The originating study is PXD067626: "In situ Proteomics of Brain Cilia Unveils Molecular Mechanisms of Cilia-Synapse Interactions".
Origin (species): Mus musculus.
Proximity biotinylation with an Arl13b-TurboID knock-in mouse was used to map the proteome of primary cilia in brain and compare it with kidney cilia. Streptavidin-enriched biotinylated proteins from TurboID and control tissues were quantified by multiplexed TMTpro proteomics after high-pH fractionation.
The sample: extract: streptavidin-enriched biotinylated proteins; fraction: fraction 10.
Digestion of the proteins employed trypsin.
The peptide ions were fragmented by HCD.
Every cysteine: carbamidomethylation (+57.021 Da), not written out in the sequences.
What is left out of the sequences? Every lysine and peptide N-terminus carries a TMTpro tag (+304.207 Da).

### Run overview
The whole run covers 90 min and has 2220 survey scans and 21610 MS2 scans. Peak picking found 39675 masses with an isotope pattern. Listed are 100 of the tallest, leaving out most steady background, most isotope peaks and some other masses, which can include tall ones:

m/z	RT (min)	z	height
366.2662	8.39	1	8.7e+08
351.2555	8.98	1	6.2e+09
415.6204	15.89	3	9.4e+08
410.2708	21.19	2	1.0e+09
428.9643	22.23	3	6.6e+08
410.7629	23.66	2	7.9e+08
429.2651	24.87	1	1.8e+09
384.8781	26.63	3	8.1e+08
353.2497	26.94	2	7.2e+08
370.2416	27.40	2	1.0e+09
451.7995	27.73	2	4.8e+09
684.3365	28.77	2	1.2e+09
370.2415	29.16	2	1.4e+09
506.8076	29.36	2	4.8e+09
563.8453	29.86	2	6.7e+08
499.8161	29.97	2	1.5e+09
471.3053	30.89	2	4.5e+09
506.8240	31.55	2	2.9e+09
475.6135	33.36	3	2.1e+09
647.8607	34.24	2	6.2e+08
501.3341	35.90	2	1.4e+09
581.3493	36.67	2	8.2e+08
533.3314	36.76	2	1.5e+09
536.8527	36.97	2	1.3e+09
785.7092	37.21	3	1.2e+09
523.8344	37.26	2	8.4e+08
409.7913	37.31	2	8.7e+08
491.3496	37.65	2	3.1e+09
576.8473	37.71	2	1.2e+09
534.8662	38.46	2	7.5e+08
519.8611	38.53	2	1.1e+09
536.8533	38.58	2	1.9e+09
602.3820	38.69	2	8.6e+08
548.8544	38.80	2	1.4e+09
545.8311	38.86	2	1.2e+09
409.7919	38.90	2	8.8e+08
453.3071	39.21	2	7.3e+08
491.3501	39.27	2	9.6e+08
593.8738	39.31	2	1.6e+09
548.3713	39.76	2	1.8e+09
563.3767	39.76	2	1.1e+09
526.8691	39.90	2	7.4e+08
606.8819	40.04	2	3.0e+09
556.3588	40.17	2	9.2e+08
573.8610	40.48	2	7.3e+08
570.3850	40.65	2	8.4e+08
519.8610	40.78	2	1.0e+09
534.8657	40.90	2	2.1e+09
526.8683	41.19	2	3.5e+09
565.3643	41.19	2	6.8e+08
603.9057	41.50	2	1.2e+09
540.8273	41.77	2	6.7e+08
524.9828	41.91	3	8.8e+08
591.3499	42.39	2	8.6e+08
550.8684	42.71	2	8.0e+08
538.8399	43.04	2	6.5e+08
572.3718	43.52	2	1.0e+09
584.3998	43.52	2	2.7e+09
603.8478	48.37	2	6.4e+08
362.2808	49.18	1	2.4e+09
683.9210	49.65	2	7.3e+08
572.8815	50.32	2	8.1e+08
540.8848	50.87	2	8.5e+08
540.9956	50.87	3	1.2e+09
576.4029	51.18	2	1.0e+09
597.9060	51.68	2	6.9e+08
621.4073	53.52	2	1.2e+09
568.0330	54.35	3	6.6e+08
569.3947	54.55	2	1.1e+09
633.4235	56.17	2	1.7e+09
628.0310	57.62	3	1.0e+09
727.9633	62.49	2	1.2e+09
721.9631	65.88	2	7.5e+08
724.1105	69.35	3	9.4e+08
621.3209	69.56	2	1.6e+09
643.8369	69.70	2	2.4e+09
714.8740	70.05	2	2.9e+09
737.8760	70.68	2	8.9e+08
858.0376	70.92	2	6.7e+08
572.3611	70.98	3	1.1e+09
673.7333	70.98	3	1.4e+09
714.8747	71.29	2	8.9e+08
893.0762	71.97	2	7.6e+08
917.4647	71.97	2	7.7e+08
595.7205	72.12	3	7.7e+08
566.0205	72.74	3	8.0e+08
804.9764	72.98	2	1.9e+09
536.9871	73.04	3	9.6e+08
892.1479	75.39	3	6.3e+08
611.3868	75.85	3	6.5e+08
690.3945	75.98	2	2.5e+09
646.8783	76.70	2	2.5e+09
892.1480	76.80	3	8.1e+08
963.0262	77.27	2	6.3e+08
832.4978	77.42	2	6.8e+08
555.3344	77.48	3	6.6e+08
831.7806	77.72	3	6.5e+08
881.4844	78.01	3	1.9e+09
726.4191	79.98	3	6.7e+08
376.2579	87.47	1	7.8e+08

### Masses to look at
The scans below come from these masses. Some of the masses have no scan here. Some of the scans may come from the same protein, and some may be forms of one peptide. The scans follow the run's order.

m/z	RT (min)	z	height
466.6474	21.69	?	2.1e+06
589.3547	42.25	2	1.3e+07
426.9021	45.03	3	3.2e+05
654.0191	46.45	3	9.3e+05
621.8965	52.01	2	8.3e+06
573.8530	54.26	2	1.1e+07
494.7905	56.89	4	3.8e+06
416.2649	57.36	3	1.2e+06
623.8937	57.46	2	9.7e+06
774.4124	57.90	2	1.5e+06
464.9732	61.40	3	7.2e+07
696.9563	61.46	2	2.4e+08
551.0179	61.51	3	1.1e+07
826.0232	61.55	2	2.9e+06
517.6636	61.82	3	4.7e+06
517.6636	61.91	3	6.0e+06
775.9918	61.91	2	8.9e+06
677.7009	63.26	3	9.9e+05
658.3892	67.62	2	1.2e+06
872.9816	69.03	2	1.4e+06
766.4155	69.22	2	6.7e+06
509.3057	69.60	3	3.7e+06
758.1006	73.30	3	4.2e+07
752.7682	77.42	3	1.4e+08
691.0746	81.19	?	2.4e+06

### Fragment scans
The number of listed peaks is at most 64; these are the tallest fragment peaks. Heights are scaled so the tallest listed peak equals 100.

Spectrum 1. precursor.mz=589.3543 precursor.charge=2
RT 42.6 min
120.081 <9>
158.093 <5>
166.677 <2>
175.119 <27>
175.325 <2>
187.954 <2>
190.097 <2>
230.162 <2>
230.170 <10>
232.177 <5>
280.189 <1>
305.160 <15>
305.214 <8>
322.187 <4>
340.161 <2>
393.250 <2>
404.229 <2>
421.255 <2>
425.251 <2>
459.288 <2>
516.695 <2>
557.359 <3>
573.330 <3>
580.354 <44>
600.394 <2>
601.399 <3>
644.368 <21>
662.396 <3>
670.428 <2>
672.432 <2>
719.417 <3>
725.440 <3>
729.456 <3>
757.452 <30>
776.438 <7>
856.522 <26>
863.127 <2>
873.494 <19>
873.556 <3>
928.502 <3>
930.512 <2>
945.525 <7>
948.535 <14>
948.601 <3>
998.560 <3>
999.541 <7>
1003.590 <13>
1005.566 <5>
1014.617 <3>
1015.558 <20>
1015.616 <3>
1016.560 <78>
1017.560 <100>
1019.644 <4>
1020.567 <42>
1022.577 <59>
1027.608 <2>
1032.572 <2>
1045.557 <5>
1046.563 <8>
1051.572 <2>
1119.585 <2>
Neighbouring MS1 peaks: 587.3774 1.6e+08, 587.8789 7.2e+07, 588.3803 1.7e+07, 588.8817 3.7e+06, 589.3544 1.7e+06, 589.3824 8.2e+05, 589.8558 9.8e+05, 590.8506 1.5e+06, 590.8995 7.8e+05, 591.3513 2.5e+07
Matched peaks: [(175.12, "y1 +R"), (322.19, "y2 +F"), (421.26, "y3 +V"), (662.40, "y6 +GAL"), (719.42, "y7 +G"), (776.44, "y8 +G"), (459.29, "b2 +PG"), (573.33, "b4 +GG"), (644.37, "b5 +A"), (757.45, "b6 +L"), (856.52, "b7 +V"), (1003.59, "b8 +F"), (158.09, "y1-17"), (305.16, "y2-17"), (404.23, "y3-17"), (729.46, "a6"), (580.35, "p-18^2+"), (120.08, "immonium F"), (305.21, "intact tag")]
Putative IDs:
#1 PGGGALVFR - secure
Protein: N-acetylgalactosamine kinase (Galk2, Q68FH4)

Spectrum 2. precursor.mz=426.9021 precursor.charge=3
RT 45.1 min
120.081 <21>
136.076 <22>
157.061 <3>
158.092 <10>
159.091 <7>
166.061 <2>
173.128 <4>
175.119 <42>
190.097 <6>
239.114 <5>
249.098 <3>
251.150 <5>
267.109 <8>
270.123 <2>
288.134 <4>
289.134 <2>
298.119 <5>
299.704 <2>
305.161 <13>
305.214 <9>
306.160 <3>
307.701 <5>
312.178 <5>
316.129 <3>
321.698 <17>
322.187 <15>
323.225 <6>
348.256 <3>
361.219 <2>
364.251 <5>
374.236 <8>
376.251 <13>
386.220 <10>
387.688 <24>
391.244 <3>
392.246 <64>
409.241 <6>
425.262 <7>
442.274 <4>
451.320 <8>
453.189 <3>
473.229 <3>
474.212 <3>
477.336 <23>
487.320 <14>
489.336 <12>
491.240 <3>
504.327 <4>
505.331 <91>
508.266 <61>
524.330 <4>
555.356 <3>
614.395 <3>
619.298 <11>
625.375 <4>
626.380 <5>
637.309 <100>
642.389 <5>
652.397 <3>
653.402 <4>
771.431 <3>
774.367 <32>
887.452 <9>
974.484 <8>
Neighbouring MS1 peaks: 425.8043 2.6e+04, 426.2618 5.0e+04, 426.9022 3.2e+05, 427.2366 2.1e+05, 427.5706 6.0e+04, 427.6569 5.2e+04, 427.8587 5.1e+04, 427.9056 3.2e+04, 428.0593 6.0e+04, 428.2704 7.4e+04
Matched peaks: [(175.12, "y1 +R"), (322.19, "y2 +F"), (508.27, "y3 +W"), (637.31, "y4 +E"), (774.37, "y5 +H"), (387.69, "y5^2+"), (887.45, "y6 +L"), (392.25, "b1 +S"), (505.33, "b2 +L"), (642.39, "b3 +H"), (321.70, "b3^2+"), (771.43, "b4 +E"), (386.22, "b4^2+"), (158.09, "y1-17"), (305.16, "y2-17"), (491.24, "y3-17"), (619.30, "y4-18"), (487.32, "b2-18"), (364.25, "a1"), (477.34, "a2"), (614.40, "a3"), (239.11, "internal HE-28"), (249.10, "internal HE-18"), (251.15, "internal LH"), (267.11, "internal HE"), (288.13, "internal EW-28"), (298.12, "internal EW-18"), (316.13, "internal EW"), (453.19, "internal HEW"), (120.08, "immonium F"), (159.09, "immonium W"), (305.21, "intact tag")]
Putative IDs:
#1 SLHEWFR - secure
Protein: Leucine-rich repeat LGI family member 2 (Lgi2, Q8K4Z0)

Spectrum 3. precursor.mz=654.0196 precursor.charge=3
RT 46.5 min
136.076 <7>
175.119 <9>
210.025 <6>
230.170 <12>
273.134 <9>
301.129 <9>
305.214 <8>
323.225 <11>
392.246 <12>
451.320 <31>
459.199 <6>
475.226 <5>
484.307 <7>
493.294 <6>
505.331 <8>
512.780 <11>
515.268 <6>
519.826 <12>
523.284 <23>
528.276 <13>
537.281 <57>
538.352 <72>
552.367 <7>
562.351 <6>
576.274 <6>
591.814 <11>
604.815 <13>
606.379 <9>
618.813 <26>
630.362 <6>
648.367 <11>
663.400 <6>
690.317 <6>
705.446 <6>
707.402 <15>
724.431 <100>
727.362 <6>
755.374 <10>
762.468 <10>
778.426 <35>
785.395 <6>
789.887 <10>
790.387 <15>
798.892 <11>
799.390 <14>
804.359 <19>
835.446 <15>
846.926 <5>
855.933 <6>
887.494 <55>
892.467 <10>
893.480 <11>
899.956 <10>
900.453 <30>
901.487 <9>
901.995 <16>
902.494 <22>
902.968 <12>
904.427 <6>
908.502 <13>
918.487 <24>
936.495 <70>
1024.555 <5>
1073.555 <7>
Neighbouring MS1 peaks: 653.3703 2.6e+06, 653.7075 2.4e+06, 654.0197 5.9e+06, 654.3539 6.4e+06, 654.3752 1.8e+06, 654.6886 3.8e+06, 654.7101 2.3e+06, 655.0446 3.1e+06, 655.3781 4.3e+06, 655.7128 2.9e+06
Matched peaks: [(451.32, "y1 +K"), (538.35, "y2 +S"), (724.43, "y3 +W"), (887.49, "y4 +Y"), (1024.56, "y5 +H"), (512.78, "y5^2+"), (591.81, "y7^2+ +GT"), (392.25, "b1 +S"), (505.33, "b2 +L"), (562.35, "b3 +G"), (663.40, "b4 +T"), (778.43, "b5 +D"), (835.45, "b6 +G"), (936.50, "b7 +T"), (1073.56, "b8 +H"), (537.28, "b8^2+"), (618.81, "b9^2+ +Y"), (755.37, "b11^2+ +WS"), (707.40, "y3-17"), (918.49, "b7-18"), (528.28, "b8-18^2+"), (908.50, "a7"), (273.13, "internal HY-28"), (301.13, "internal HY"), (459.20, "internal GTHY"), (136.08, "immonium Y"), (305.21, "intact tag")]
Putative IDs:
#1 SLGTDGTHYWSK - secure
Protein: Dihydropyrimidinase-related protein 1 (Crmp1, P97427)

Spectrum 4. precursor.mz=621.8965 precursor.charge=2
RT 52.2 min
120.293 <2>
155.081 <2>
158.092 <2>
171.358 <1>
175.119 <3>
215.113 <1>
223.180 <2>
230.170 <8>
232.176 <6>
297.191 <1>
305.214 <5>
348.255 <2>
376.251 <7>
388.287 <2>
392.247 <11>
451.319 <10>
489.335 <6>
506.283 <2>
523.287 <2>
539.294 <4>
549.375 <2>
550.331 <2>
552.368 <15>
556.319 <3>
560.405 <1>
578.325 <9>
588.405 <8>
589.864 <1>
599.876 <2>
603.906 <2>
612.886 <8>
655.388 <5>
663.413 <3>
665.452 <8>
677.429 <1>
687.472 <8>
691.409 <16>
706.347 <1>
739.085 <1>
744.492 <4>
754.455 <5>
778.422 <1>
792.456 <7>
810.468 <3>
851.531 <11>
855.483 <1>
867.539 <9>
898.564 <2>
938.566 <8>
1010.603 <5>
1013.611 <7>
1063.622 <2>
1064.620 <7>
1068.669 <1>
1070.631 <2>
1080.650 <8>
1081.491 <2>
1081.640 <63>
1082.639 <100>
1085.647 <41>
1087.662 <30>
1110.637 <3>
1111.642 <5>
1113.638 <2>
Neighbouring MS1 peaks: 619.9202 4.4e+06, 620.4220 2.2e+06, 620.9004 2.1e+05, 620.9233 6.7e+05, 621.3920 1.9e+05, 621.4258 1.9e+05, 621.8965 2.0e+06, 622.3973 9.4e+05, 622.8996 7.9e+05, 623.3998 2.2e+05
Matched peaks: [(175.12, "y1 +R"), (556.32, "y6"), (655.39, "y7 +V"), (754.46, "y8 +V"), (867.54, "y9 +L"), (376.25, "b1 +A"), (489.34, "b2 +L"), (588.41, "b3 +V"), (687.47, "b4 +V"), (744.49, "b5 +G"), (898.56, "b7 +PG"), (1068.67, "b9 +LG"), (158.09, "y1-17"), (215.11, "y2-17"), (539.29, "y6-17"), (348.26, "a1"), (560.41, "a3"), (612.89, "p-18^2+"), (305.21, "intact tag")]
Putative IDs:
#1 ALVVGPGLGR - secure
Protein: ATP-dependent (S)-NAD(P)H-hydrate dehydratase (Naxd, Q9CZ42)

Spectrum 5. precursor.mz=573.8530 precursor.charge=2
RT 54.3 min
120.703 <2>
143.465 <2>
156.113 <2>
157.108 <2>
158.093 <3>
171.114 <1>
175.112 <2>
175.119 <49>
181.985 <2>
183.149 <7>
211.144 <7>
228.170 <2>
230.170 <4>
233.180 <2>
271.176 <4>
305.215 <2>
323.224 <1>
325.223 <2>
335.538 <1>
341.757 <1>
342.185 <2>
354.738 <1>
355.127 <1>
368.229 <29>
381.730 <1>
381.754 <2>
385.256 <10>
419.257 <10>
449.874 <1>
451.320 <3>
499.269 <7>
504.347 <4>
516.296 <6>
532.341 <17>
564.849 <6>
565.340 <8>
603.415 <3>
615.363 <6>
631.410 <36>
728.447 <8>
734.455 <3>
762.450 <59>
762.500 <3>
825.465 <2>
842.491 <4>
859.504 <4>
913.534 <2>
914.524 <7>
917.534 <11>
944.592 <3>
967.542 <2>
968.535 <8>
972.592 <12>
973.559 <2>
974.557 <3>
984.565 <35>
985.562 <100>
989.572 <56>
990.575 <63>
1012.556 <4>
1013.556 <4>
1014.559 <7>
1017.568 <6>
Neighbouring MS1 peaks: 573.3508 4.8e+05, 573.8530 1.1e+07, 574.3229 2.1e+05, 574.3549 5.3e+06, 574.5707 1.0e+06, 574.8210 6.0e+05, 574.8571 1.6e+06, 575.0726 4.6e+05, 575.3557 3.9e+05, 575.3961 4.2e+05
Matched peaks: [(175.12, "y1 +R"), (385.26, "y3 +PL"), (516.30, "y4 +M"), (615.36, "y5 +V"), (728.45, "y6 +L"), (419.26, "b1 +N"), (532.34, "b2 +L"), (631.41, "b3 +V"), (762.45, "b4 +M"), (859.50, "b5 +P"), (972.59, "b6 +L"), (157.11, "y1-18"), (158.09, "y1-17"), (271.18, "y2-17"), (368.23, "y3-17"), (499.27, "y4-17"), (504.35, "a2"), (603.42, "a3"), (734.46, "a4"), (944.59, "a6"), (564.85, "p-18^2+"), (565.34, "p-17^2+"), (183.15, "internal PL-28"), (211.14, "internal PL"), (342.19, "internal MPL"), (305.22, "intact tag")]
Putative IDs:
#1 NLVMPLR - secure
Protein: Calcium-activated potassium channel subunit alpha-1 (Kcnma1, Q08460)

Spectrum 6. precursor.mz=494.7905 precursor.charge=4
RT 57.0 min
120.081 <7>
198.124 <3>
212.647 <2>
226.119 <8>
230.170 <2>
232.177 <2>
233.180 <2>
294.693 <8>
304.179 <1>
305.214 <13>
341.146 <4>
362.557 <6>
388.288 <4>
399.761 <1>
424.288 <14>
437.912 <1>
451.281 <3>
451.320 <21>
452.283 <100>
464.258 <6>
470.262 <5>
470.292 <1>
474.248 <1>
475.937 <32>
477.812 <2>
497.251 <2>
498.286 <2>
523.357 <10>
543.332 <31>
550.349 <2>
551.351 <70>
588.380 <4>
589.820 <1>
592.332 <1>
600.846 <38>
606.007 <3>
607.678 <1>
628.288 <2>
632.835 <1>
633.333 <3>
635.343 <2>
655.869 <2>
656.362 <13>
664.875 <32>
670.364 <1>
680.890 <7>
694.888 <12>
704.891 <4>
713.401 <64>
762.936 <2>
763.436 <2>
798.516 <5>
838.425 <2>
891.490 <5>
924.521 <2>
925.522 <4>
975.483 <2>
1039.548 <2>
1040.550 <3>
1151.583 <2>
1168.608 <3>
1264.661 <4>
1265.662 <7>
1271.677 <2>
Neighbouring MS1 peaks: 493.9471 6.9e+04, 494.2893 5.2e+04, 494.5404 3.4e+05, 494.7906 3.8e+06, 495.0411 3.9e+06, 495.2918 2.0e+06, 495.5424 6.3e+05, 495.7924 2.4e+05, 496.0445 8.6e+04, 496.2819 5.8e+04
Matched peaks: [(451.32, "y1 +K"), (588.38, "y2 +H"), (294.69, "y2^2+"), (798.52, "y4 +PL"), (399.76, "y4^2+"), (477.81, "y5^2+ +R"), (543.33, "y6^2+ +M"), (362.56, "y6^3+"), (600.85, "y7^2+ +D"), (664.88, "y8^2+ +Q"), (713.40, "y9^2+ +P"), (475.94, "y9^3+"), (762.94, "y10^2+ +V"), (452.28, "b1 +F"), (551.35, "b2 +V"), (891.49, "b5 +PQD"), (589.82, "b7^2+ +MR"), (694.89, "b9^2+ +PL"), (592.33, "y7-17^2+"), (655.87, "y8-18^2+"), (656.36, "y8-17^2+"), (704.89, "y9-17^2+"), (424.29, "a1"), (523.36, "a2"), (198.12, "internal PQ-28"), (226.12, "internal PQ"), (341.15, "internal PQD"), (498.29, "internal MRPL"), (628.29, "internal PQDMR"), (120.08, "immonium F"), (305.21, "intact tag"), (763.44, "y10^2+ iso1")]
Putative IDs:
#1 FVPQDMRPLHK - secure
Protein: Dedicator of cytokinesis protein 4 (Dock4, P59764)

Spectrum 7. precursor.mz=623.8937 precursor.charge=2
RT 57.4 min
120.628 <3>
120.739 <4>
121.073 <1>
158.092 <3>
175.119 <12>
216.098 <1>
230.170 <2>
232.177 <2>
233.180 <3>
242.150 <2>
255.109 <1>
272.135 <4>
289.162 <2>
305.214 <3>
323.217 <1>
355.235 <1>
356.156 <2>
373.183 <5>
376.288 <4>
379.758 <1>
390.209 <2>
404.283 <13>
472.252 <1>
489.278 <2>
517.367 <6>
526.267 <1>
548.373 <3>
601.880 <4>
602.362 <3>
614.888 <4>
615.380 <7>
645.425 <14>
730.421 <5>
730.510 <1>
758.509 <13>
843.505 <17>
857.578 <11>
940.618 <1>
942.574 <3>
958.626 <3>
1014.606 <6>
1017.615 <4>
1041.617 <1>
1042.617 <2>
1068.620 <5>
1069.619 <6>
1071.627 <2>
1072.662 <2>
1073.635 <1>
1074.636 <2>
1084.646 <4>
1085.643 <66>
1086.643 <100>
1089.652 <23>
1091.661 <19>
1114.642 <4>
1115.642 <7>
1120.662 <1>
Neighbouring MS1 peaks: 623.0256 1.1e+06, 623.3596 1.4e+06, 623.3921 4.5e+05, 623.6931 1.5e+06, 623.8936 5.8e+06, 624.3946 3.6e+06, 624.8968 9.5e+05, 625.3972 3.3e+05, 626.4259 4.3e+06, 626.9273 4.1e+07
Matched peaks: [(175.12, "y1 +R"), (289.16, "y2 +N"), (390.21, "y3 +T"), (489.28, "y4 +V"), (602.36, "y5 +I"), (730.42, "y6 +Q"), (843.51, "y7 +L"), (404.28, "b1 +V"), (517.37, "b2 +L"), (645.43, "b3 +Q"), (758.51, "b4 +I"), (857.58, "b5 +V"), (958.63, "b6 +T"), (1072.66, "b7 +N"), (158.09, "y1-17"), (272.14, "y2-17"), (373.18, "y3-17"), (472.25, "y4-17"), (940.62, "b6-18"), (376.29, "a1"), (730.51, "a4"), (614.89, "p-18^2+"), (615.38, "p-17^2+"), (355.24, "internal LQI"), (305.21, "intact tag")]
Putative IDs:
#1 VLQIVTNR - secure
Protein: AP-2 complex subunit alpha-1 (Ap2a1, P17426)

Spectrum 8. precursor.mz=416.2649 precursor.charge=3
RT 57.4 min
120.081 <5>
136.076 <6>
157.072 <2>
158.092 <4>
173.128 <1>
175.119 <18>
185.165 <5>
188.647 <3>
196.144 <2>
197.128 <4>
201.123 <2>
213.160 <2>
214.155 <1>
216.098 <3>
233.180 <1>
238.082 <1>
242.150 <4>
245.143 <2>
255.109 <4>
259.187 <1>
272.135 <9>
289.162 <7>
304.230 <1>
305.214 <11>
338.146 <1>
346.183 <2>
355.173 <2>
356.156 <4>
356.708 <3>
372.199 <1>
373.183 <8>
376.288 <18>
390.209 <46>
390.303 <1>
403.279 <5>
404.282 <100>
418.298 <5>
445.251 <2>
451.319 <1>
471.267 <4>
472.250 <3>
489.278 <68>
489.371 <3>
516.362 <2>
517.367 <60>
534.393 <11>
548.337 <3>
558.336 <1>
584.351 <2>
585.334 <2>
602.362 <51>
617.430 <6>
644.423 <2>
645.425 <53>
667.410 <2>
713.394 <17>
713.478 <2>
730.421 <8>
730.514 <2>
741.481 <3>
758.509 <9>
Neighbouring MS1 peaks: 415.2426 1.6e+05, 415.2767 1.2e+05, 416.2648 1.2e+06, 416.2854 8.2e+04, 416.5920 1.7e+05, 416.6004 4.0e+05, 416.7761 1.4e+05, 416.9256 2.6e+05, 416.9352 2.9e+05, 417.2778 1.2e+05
Same neutral mass as scan 7, at another charge and at about the same time. Recurring here: scan 7's b3, b4, y1, y2, y3, y4, y5 and y6.
Matched peaks: [(175.12, "y1 +R"), (289.16, "y2 +N"), (390.21, "y3 +T"), (489.28, "y4 +V"), (245.14, "y4^2+"), (602.36, "y5 +I"), (730.42, "y6 +Q"), (404.28, "b1 +V"), (517.37, "b2 +L"), (645.43, "b3 +Q"), (758.51, "b4 +I"), (158.09, "y1-17"), (272.14, "y2-17"), (372.20, "y3-18"), (373.18, "y3-17"), (471.27, "y4-18"), (472.25, "y4-17"), (584.35, "y5-18"), (585.33, "y5-17"), (713.39, "y6-17"), (356.71, "y6-18^2+"), (741.48, "b4-17"), (376.29, "a1"), (489.37, "a2"), (617.43, "a3"), (730.51, "a4"), (173.13, "internal VT-28"), (185.17, "internal IV-28"), (201.12, "internal VT"), (213.16, "internal IV"), (214.16, "internal LQ-28"), (216.10, "internal TN"), (242.15, "internal LQ"), (305.21, "intact tag")]
Putative IDs:
#1 VLQIVTNR - secure
Protein: AP-2 complex subunit alpha-1 (Ap2a1, P17426)

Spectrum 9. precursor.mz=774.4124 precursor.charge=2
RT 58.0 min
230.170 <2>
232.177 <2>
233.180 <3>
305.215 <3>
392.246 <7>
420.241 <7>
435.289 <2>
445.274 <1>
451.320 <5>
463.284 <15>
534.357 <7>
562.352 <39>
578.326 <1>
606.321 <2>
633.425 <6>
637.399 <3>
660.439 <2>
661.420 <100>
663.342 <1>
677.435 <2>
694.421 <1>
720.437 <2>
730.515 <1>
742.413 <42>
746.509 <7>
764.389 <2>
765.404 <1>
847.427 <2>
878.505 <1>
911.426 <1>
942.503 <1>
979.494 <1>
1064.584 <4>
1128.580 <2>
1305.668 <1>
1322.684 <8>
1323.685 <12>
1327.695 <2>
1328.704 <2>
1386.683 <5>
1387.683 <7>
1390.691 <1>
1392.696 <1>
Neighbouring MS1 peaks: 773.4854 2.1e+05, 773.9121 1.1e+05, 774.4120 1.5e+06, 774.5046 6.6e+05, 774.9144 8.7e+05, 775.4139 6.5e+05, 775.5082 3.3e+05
Matched peaks: [(451.32, "y1 +K"), (637.40, "y2 +W"), (942.50, "y5 +GTM(ox)"), (1128.58, "y6 +W"), (420.24, "b1 +D"), (606.32, "b2 +W"), (663.34, "b3 +G"), (764.39, "b4 +T"), (911.43, "b5 +M(ox)"), (720.44, "y3-64"), (878.51, "y5-64"), (1064.58, "y6-64"), (847.43, "b5-64"), (392.25, "a1"), (578.33, "a2"), (742.41, "p-64^2+"), (765.40, "p-18^2+"), (305.22, "intact tag")]
Putative IDs:
#1 DWGTM(ox)WK - probable
Protein: Dedicator of cytokinesis protein 4 (Dock4, P59764)

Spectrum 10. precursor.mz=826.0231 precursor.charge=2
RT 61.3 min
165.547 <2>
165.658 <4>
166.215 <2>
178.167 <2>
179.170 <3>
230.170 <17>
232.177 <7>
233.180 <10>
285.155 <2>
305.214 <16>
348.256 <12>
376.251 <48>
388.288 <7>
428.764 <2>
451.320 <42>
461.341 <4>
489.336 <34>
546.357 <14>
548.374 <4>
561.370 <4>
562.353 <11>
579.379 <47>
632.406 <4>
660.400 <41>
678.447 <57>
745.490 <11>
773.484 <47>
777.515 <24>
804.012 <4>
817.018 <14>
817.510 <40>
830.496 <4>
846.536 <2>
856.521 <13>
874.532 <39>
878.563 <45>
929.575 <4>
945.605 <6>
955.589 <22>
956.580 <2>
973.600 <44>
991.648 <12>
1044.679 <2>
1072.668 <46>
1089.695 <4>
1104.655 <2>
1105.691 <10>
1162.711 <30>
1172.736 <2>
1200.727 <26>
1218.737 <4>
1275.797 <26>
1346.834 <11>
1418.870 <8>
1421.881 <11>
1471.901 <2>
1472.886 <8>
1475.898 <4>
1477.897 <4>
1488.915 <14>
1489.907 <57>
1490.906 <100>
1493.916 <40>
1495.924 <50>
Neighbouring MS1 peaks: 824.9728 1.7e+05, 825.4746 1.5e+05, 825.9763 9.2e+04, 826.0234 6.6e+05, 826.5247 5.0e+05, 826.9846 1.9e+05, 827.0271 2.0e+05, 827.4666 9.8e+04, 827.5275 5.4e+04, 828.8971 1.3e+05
Matched peaks: [(451.32, "y1 +K"), (579.38, "y2 +Q"), (678.45, "y3 +V"), (777.52, "y4 +V"), (878.56, "y5 +T"), (991.65, "y6 +I"), (1105.69, "y7 +N"), (1162.71, "y8 +G"), (1275.80, "y9 +L"), (376.25, "b1 +A"), (489.34, "b2 +L"), (546.36, "b3 +G"), (660.40, "b4 +N"), (773.48, "b5 +I"), (874.53, "b6 +T"), (973.60, "b7 +V"), (1072.67, "b8 +V"), (1200.73, "b9 +Q"), (561.37, "y2-18"), (562.35, "y2-17"), (856.52, "b6-18"), (955.59, "b7-18"), (956.58, "b7-17"), (348.26, "a1"), (461.34, "a2"), (632.41, "a4"), (745.49, "a5"), (846.54, "a6"), (945.61, "a7"), (1044.68, "a8"), (1172.74, "a9"), (817.02, "p-18^2+"), (817.51, "p-17^2+"), (285.16, "internal LGN"), (305.21, "intact tag")]
Putative IDs:
#1 ALGNITVVQK - secure
Protein: ATP-dependent (S)-NAD(P)H-hydrate dehydratase (Naxd, Q9CZ42)

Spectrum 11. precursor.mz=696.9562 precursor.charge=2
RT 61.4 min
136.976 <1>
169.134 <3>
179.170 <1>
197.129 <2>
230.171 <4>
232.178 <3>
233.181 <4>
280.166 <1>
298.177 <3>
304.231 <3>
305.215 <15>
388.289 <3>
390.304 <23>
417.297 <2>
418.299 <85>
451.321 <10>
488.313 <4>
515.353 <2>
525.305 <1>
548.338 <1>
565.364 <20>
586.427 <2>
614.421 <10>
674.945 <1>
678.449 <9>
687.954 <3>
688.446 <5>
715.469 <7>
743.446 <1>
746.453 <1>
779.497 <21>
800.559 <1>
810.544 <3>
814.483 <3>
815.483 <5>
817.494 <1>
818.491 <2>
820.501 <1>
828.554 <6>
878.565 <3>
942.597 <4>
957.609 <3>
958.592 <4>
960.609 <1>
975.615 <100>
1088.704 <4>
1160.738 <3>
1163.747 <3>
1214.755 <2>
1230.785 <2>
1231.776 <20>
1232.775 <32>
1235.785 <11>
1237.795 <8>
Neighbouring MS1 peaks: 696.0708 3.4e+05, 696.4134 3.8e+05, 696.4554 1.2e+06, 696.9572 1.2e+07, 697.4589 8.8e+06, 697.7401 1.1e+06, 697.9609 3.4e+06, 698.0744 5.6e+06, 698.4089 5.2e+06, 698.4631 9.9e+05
Matched peaks: [(451.32, "y1 +K"), (565.36, "y2 +N"), (678.45, "y3 +I"), (779.50, "y4 +T"), (878.57, "y5 +V"), (975.62, "y6 +P"), (488.31, "y6^2+"), (418.30, "b1 +L"), (515.35, "b2 +P"), (614.42, "b3 +V"), (715.47, "b4 +T"), (828.55, "b5 +I"), (942.60, "b6 +N"), (548.34, "y2-17"), (957.61, "y6-18"), (958.59, "y6-17"), (810.54, "b5-18"), (390.30, "a1"), (586.43, "a3"), (800.56, "a5"), (687.95, "p-18^2+"), (688.45, "p-17^2+"), (169.13, "internal PV-28"), (197.13, "internal PV"), (280.17, "internal PVT-18"), (298.18, "internal PVT"), (525.31, "internal PVTIN"), (305.22, "intact tag")]
Putative IDs:
#1 LPVTINK - secure
Protein: AP-2 complex subunit alpha-1 (Ap2a1, P17426)

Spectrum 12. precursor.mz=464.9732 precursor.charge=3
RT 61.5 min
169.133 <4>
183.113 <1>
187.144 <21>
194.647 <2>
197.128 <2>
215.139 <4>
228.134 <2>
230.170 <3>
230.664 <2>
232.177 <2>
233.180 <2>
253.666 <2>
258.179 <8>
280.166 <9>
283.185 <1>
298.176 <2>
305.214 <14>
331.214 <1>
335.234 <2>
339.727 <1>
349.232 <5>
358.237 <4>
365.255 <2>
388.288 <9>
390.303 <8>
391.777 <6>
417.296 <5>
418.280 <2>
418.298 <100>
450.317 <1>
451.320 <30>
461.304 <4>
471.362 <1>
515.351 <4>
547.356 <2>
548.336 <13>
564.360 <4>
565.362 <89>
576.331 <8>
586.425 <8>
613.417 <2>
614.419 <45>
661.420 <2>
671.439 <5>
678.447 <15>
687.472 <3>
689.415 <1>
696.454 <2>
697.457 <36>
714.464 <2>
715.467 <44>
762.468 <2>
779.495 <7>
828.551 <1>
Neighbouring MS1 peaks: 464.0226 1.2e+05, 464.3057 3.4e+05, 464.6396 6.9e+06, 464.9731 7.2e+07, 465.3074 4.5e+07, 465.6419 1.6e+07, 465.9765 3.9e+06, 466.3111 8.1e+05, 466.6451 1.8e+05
The same neutral mass as scan 11, in a different charge state and at about the same time. Recurring here: scan 11's b2, b3, b4, b5, y1, y2, y3 and y4.
Matched peaks: [(451.32, "y1 +K"), (565.36, "y2 +N"), (283.19, "y2^2+"), (678.45, "y3 +I"), (339.73, "y3^2+"), (779.50, "y4 +T"), (418.30, "b1 +L"), (515.35, "b2 +P"), (614.42, "b3 +V"), (715.47, "b4 +T"), (828.55, "b5 +I"), (547.36, "y2-18"), (548.34, "y2-17"), (661.42, "y3-17"), (331.21, "y3-17^2+"), (762.47, "y4-17"), (697.46, "b4-18"), (390.30, "a1"), (586.43, "a3"), (687.47, "a4"), (169.13, "internal PV-28"), (187.14, "internal TI-28"), (197.13, "internal PV"), (215.14, "internal TI"), (228.13, "internal IN"), (280.17, "internal PVT-18"), (298.18, "internal PVT"), (305.21, "intact tag")]
Putative IDs:
#1 LPVTINK - secure
Protein: AP-2 complex subunit alpha-1 (Ap2a1, P17426)

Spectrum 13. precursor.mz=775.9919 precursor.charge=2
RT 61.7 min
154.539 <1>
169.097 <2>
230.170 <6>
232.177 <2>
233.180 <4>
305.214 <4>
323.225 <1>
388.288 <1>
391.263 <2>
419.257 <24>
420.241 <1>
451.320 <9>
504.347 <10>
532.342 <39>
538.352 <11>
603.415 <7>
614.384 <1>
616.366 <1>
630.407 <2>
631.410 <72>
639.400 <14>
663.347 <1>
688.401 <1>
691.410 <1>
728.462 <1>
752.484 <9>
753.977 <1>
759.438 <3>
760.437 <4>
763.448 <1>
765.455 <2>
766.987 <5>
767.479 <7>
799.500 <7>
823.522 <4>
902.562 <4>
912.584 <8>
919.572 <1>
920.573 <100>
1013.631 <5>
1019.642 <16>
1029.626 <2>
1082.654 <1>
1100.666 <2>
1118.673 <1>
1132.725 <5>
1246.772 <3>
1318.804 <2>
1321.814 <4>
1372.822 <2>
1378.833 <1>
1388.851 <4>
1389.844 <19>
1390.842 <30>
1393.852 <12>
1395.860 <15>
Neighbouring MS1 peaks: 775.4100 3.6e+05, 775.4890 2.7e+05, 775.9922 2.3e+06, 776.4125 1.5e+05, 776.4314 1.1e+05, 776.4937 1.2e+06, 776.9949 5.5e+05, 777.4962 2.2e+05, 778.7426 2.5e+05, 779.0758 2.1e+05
Matched peaks: [(451.32, "y1 +K"), (538.35, "y2 +S"), (639.40, "y3 +T"), (752.48, "y4 +L"), (823.52, "y5 +A"), (920.57, "y6 +P"), (1019.64, "y7 +V"), (1132.73, "y8 +I"), (419.26, "b1 +N"), (532.34, "b2 +I"), (631.41, "b3 +V"), (728.46, "b4 +P"), (799.50, "b5 +A"), (912.58, "b6 +L"), (1013.63, "b7 +T"), (1100.67, "b8 +S"), (902.56, "y6-18"), (614.38, "b3-17"), (1082.65, "b8-18"), (391.26, "a1"), (504.35, "a2"), (603.42, "a3"), (766.99, "p-18^2+"), (767.48, "p-17^2+"), (169.10, "internal PA"), (305.21, "intact tag")]
Putative IDs:
#1 NIVPALTSK - secure
Protein: ATP-dependent (S)-NAD(P)H-hydrate dehydratase (Naxd, Q9CZ42)

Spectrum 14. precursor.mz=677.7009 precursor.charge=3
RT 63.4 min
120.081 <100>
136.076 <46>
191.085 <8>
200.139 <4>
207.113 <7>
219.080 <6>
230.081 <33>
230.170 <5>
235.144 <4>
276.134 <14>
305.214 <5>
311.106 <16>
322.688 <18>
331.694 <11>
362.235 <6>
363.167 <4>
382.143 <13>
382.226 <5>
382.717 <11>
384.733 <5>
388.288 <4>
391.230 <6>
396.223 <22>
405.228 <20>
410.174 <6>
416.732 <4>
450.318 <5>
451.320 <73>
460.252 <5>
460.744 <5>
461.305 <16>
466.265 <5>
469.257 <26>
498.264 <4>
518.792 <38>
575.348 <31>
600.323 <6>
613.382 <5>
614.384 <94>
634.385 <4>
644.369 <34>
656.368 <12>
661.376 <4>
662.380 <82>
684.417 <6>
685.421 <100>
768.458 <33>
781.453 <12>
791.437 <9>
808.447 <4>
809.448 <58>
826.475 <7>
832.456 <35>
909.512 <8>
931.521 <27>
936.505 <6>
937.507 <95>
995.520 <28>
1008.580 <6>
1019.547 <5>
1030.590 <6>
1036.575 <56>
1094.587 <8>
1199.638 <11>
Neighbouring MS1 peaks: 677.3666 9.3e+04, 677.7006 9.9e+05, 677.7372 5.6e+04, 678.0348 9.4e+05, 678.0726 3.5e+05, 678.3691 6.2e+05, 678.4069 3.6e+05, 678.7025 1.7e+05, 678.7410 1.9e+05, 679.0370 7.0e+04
Matched peaks: [(451.32, "y1 +K"), (614.38, "y2 +Y"), (685.42, "y3 +A"), (832.46, "y4 +M(ox)"), (416.73, "y4^2+"), (995.52, "y5 +Y"), (498.26, "y5^2+"), (1094.59, "y6 +V"), (362.24, "b1 +G"), (461.31, "b2 +V"), (575.35, "b3 +N"), (662.38, "b4 +S"), (809.45, "b5 +F"), (937.51, "b6 +Q"), (1036.58, "b7 +V"), (1199.64, "b8 +Y"), (768.46, "y4-64"), (384.73, "y4-64^2+"), (931.52, "y5-64"), (466.27, "y5-64^2+"), (1030.59, "y6-64"), (644.37, "b4-18"), (791.44, "b5-18"), (1019.55, "b7-17"), (634.39, "a4"), (781.45, "a5"), (909.51, "a6"), (1008.58, "a7"), (656.37, "p-64^3+"), (191.09, "internal M(ox)A-28"), (219.08, "internal M(ox)A"), (276.13, "internal FQ"), (311.11, "internal YM(ox)"), (363.17, "internal SFQ"), (382.14, "internal YM(ox)A"), (410.17, "internal VYM(ox)"), (120.08, "immonium F"), (136.08, "immonium Y"), (305.21, "intact tag")]
Putative IDs:
#1 GVNSFQVYM(ox)AYK - secure
Protein: Dihydropyrimidinase-related protein 1 (Crmp1, P97427)

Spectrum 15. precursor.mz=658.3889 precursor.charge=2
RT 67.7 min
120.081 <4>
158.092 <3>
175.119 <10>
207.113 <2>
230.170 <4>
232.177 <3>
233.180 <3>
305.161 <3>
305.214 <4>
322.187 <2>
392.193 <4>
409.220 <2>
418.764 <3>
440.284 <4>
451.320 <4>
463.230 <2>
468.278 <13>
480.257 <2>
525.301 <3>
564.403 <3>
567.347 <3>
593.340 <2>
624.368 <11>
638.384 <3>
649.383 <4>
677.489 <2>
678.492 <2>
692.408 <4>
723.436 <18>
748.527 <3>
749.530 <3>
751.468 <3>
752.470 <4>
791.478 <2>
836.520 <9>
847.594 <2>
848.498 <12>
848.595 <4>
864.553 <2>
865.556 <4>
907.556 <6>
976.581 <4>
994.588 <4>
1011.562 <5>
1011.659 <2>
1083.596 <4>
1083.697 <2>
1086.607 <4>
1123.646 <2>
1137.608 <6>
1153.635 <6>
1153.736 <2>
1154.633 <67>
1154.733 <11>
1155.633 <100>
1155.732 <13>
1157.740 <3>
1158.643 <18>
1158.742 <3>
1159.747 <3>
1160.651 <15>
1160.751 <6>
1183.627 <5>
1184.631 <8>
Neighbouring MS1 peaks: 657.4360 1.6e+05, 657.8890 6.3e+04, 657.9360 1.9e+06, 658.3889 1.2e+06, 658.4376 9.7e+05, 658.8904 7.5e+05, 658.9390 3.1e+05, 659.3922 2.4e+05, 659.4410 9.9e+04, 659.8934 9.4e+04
Matched peaks: [(175.12, "y1 +R"), (322.19, "y2 +F"), (409.22, "y3 +S"), (480.26, "y4 +A"), (593.34, "y5 +I"), (692.41, "y6 +V"), (791.48, "y7 +V"), (848.50, "y8 +G"), (468.28, "b1 +Y"), (525.30, "b2 +G"), (624.37, "b3 +V"), (723.44, "b4 +V"), (836.52, "b5 +I"), (907.56, "b6 +A"), (994.59, "b7 +S"), (158.09, "y1-17"), (305.16, "y2-17"), (392.19, "y3-17"), (463.23, "y4-17"), (976.58, "b7-18"), (1123.65, "b8-18"), (440.28, "a1"), (649.38, "p-18^2+"), (120.08, "immonium F"), (305.21, "intact tag")]
Putative IDs:
#1 YGVVIASFR - secure
Protein: Dedicator of cytokinesis protein 4 (Dock4, P59764)

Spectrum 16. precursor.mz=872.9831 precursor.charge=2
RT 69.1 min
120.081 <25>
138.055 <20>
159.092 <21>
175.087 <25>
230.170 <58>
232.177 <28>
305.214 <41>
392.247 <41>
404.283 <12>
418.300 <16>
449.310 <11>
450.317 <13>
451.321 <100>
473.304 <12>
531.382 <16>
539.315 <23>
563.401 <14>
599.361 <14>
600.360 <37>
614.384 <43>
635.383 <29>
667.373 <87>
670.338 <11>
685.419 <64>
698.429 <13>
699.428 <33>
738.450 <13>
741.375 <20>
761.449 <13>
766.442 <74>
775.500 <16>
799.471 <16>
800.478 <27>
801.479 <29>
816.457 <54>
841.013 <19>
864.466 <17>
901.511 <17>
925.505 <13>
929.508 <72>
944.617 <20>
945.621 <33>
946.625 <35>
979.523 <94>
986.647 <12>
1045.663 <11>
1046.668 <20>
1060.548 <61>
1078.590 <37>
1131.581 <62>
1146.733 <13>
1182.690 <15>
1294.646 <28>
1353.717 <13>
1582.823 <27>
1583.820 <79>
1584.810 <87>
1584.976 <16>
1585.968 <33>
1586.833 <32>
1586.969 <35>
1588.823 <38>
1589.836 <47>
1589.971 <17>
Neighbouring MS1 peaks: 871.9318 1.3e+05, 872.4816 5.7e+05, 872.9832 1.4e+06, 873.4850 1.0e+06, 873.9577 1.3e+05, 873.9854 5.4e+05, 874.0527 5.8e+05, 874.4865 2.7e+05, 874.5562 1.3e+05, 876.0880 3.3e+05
Relative to scan 14, the neutral mass is about 286.13 Da lighter. Recurring here: that scan's y1, y2 and y3.
Matched peaks: [(451.32, "y1 +K"), (614.38, "y2 +Y"), (685.42, "y3 +A"), (816.46, "y4 +M"), (979.52, "y5 +Y"), (1078.59, "y6 +V"), (1353.72, "y8 +FQ"), (392.25, "b1 +S"), (539.32, "b2 +F"), (667.37, "b3 +Q"), (766.44, "b4 +V"), (929.51, "b5 +Y"), (1060.55, "b6 +M"), (1131.58, "b7 +A"), (1294.65, "b8 +Y"), (738.45, "a4"), (901.51, "a5"), (864.47, "p-17^2+"), (120.08, "immonium F"), (305.21, "intact tag")]
Putative IDs:
#1 SFQVYMAYK - secure
Protein: Dihydropyrimidinase-related protein 1 (Crmp1, P97427)

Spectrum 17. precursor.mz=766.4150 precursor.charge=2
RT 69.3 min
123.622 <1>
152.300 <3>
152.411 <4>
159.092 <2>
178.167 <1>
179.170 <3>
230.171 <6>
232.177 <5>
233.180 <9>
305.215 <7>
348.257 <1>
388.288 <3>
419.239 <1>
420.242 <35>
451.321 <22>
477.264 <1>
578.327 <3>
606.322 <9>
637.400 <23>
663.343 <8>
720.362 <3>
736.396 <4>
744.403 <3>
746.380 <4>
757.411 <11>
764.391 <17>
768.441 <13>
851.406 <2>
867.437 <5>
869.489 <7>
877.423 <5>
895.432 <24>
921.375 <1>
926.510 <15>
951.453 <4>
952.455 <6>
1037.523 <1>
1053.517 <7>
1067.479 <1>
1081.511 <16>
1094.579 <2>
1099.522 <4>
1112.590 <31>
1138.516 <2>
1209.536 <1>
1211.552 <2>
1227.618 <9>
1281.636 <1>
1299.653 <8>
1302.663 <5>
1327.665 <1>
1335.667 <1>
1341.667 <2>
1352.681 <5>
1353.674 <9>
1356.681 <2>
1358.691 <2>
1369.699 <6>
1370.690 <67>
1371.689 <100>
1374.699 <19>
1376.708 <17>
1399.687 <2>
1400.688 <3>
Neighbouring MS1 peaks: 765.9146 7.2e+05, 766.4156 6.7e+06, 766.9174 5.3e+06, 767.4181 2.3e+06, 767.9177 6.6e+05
Against scan 9, the neutral mass is about 15.99 Da lighter. The peaks in common include scan 9's b1, b2, b3, b4, y1 and y2. Shifted by that mass: that scan's b5 to 895.43, y5 to 926.51, y6 to 1112.59.
Matched peaks: [(451.32, "y1 +K"), (637.40, "y2 +W"), (768.44, "y3 +M"), (869.49, "y4 +T"), (926.51, "y5 +G"), (1112.59, "y6 +W"), (420.24, "b1 +D"), (606.32, "b2 +W"), (663.34, "b3 +G"), (764.39, "b4 +T"), (895.43, "b5 +M"), (1081.51, "b6 +W"), (1094.58, "y6-18"), (746.38, "b4-18"), (877.42, "b5-18"), (578.33, "a2"), (736.40, "a4"), (867.44, "a5"), (1053.52, "a6"), (757.41, "p-18^2+"), (159.09, "immonium W"), (305.22, "intact tag")]
Putative IDs:
#1 DWGTMWK - secure
Protein: Dedicator of cytokinesis protein 4 (Dock4, P59764)

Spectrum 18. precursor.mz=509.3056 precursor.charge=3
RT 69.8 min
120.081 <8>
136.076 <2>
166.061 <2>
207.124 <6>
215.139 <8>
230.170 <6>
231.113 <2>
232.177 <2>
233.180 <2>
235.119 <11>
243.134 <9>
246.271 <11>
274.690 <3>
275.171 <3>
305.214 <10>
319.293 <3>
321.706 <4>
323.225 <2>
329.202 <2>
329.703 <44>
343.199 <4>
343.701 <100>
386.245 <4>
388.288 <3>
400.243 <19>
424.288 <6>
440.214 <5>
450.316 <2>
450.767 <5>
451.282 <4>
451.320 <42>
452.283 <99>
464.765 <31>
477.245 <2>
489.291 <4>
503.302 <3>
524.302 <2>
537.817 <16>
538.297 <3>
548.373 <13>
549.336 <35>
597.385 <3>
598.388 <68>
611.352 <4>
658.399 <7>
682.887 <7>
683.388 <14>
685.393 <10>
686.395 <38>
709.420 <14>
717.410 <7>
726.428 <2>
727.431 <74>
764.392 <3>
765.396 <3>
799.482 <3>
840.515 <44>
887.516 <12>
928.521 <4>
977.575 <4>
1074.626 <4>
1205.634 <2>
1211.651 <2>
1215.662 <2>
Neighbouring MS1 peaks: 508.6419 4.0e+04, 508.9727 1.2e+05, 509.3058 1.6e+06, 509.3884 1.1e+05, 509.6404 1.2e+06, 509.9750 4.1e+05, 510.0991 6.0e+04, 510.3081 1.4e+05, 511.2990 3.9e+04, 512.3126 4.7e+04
Matched peaks: [(451.32, "y1 +K"), (598.39, "y2 +F"), (727.43, "y3 +E"), (840.52, "y4 +L"), (977.58, "y5 +H"), (489.29, "y5^2+"), (1074.63, "y6 +P"), (537.82, "y6^2+"), (452.28, "b1 +F"), (549.34, "b2 +P"), (686.40, "b3 +H"), (343.70, "b3^2+"), (799.48, "b4 +L"), (400.24, "b4^2+"), (928.52, "b5 +E"), (464.77, "b5^2+"), (538.30, "b6^2+ +F"), (709.42, "y3-18"), (424.29, "a1"), (658.40, "a3"), (503.30, "p-18^3+"), (207.12, "internal PH-28"), (215.14, "internal LE-28"), (235.12, "internal PH"), (243.13, "internal LE"), (477.25, "internal PHLE"), (120.08, "immonium F"), (305.21, "intact tag")]
Putative IDs:
#1 FPHLEFK - secure
Protein: Porphobilinogen deaminase (Hmbs, P22907)

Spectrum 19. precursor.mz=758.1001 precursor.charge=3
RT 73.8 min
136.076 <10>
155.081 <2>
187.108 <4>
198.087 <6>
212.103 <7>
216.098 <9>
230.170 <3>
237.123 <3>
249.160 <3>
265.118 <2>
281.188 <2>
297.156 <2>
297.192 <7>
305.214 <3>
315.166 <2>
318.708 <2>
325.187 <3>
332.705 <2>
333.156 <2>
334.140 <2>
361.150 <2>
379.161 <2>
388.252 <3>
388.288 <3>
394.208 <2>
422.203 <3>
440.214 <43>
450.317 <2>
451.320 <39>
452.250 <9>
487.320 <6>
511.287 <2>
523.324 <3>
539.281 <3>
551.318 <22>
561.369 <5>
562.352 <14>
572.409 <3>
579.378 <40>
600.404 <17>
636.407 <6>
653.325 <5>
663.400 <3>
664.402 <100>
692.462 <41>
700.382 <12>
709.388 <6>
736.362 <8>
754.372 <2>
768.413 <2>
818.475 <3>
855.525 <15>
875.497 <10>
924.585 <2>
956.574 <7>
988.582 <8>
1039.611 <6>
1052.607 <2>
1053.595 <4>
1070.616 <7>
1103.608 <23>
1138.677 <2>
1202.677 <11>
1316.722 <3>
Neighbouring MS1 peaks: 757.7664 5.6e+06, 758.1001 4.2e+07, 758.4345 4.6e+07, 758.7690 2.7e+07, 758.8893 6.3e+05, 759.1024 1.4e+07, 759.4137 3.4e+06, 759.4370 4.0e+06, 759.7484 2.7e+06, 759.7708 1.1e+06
Matched peaks: [(451.32, "y1 +K"), (579.38, "y2 +Q"), (692.46, "y3 +L"), (855.53, "y4 +Y"), (956.57, "y5 +T"), (1070.62, "y6 +N"), (452.25, "b1 +M(ox)"), (551.32, "b2 +V"), (664.40, "b3 +I"), (818.48, "b5 +PG"), (875.50, "b6 +G"), (988.58, "b7 +I"), (1103.61, "b8 +D"), (1202.68, "b9 +V"), (1316.72, "b10 +N"), (561.37, "y2-18"), (562.35, "y2-17"), (1052.61, "y6-18"), (1053.60, "y6-17"), (487.32, "b2-64"), (600.40, "b3-64"), (924.59, "b7-64"), (1039.61, "b8-64"), (1138.68, "b9-64"), (523.32, "a2"), (636.41, "a3"), (155.08, "internal PG"), (198.09, "internal NT-18"), (212.10, "internal PGG"), (216.10, "internal NT"), (237.12, "internal TY-28"), (265.12, "internal TY"), (297.16, "internal VNT-18"), (315.17, "internal VNT"), (325.19, "internal IPGG"), (361.15, "internal NTY-18"), (379.16, "internal NTY"), (440.21, "internal PGGID"), (539.28, "internal PGGIDV"), (136.08, "immonium Y"), (305.21, "intact tag")]
Putative IDs:
#1 M(ox)VIPGGIDVNTYLQK - secure
Protein: Dihydropyrimidinase-related protein 1 (Crmp1, P97427)

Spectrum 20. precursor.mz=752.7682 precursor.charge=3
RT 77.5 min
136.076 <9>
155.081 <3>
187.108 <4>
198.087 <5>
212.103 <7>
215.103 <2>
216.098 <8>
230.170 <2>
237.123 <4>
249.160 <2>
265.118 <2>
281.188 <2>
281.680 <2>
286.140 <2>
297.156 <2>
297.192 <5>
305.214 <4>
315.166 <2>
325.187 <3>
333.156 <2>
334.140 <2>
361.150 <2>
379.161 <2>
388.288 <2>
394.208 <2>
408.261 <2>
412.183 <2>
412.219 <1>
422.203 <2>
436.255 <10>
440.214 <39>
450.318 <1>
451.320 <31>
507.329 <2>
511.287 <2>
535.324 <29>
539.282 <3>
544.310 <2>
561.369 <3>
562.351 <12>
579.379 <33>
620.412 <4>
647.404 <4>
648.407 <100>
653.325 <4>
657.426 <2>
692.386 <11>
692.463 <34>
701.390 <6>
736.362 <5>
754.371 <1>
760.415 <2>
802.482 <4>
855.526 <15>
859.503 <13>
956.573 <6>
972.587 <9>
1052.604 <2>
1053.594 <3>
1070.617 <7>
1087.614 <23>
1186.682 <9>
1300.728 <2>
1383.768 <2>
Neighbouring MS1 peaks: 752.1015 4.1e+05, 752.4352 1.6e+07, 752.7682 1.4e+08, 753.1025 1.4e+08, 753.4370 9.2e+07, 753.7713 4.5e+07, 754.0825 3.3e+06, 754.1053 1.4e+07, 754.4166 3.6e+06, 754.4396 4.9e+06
Compared with scan 19, the neutral mass is about 16.00 Da lighter. The peaks in common include scan 19's y1, y2, y3, y4, y5 and y6. Shifted by that mass: scan 19's b1 to 436.26, b2 to 535.32, b3 to 648.41, b5 to 802.48, b6 to 859.50.
Matched peaks: [(451.32, "y1 +K"), (579.38, "y2 +Q"), (692.46, "y3 +L"), (855.53, "y4 +Y"), (956.57, "y5 +T"), (1070.62, "y6 +N"), (436.26, "b1 +M"), (535.32, "b2 +V"), (648.41, "b3 +I"), (802.48, "b5 +PG"), (859.50, "b6 +G"), (972.59, "b7 +I"), (1087.61, "b8 +D"), (1186.68, "b9 +V"), (1300.73, "b10 +N"), (561.37, "y2-18"), (562.35, "y2-17"), (281.68, "y2-17^2+"), (1052.60, "y6-18"), (1053.59, "y6-17"), (1383.77, "b11-18"), (408.26, "a1"), (507.33, "a2"), (620.41, "a3"), (155.08, "internal PG"), (187.11, "internal DV-28"), (198.09, "internal NT-18"), (212.10, "internal PGG"), (215.10, "internal DV"), (216.10, "internal NT"), (237.12, "internal TY-28"), (265.12, "internal TY"), (286.14, "internal GID"), (297.16, "internal VNT-18"), (315.17, "internal VNT"), (325.19, "internal IPGG"), (361.15, "internal NTY-18"), (379.16, "internal NTY"), (440.21, "internal PGGID"), (539.28, "internal PGGIDV"), (136.08, "immonium Y"), (305.21, "intact tag")]
Putative IDs:
#1 MVIPGGIDVNTYLQK - secure
Protein: Dihydropyrimidinase-related protein 1 (Crmp1, P97427)

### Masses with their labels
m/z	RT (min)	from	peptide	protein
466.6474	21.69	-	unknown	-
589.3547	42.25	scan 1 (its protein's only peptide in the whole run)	PGGGALVFR	Galk2 (rests on one peptide)
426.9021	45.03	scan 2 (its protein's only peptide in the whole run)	SLHEWFR	Lgi2 (rests on one peptide)
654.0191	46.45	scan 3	SLGTDGTHYWSK	Crmp1
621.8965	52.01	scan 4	ALVVGPGLGR	Naxd
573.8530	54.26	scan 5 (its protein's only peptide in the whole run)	NLVMPLR	Kcnma1 (rests on one peptide)
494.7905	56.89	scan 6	FVPQDMRPLHK	Dock4
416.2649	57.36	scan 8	VLQIVTNR	Ap2a1
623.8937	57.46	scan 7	VLQIVTNR	Ap2a1
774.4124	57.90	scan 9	DWGTM(ox)WK	Dock4
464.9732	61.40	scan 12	LPVTINK	Ap2a1
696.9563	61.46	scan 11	LPVTINK	Ap2a1
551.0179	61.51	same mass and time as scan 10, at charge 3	ALGNITVVQK	Naxd
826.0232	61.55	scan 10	ALGNITVVQK	Naxd
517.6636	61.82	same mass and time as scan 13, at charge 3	NIVPALTSK	Naxd
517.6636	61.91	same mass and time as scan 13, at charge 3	NIVPALTSK	Naxd
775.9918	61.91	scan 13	NIVPALTSK	Naxd
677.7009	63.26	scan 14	GVNSFQVYM(ox)AYK	Crmp1
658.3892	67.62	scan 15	YGVVIASFR	Dock4
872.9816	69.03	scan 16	SFQVYMAYK	Crmp1
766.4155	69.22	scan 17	DWGTMWK	Dock4
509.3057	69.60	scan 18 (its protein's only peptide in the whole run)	FPHLEFK	Hmbs (rests on one peptide)
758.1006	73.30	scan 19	M(ox)VIPGGIDVNTYLQK	Crmp1
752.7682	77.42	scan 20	MVIPGGIDVNTYLQK	Crmp1
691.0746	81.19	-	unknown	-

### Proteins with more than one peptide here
- Scans 3, 14, 16, 19 and 20: 4 peptides of Dihydropyrimidinase-related protein 1 (Crmp1, P97427). These scans cover residues 64-78, 160-171 and 282-293 of its 572 residues.
- Scans 4, 10 and 13: 3 peptides of ATP-dependent (S)-NAD(P)H-hydrate dehydratase (Naxd, Q9CZ42). These scans cover residues 55-63, 143-152 and 233-242 of its 343 residues.
- Scans 6, 9, 15 and 17: 3 peptides of Dedicator of cytokinesis protein 4 (Dock4, P59764). These scans cover residues 10-18, 95-101 and 1573-1583 of its 1978 residues.
- Scans 7, 8, 11 and 12: 2 peptides of AP-2 complex subunit alpha-1 (Ap2a1, P17426). These scans cover residues 465-472 and 857-863 of its 977 residues.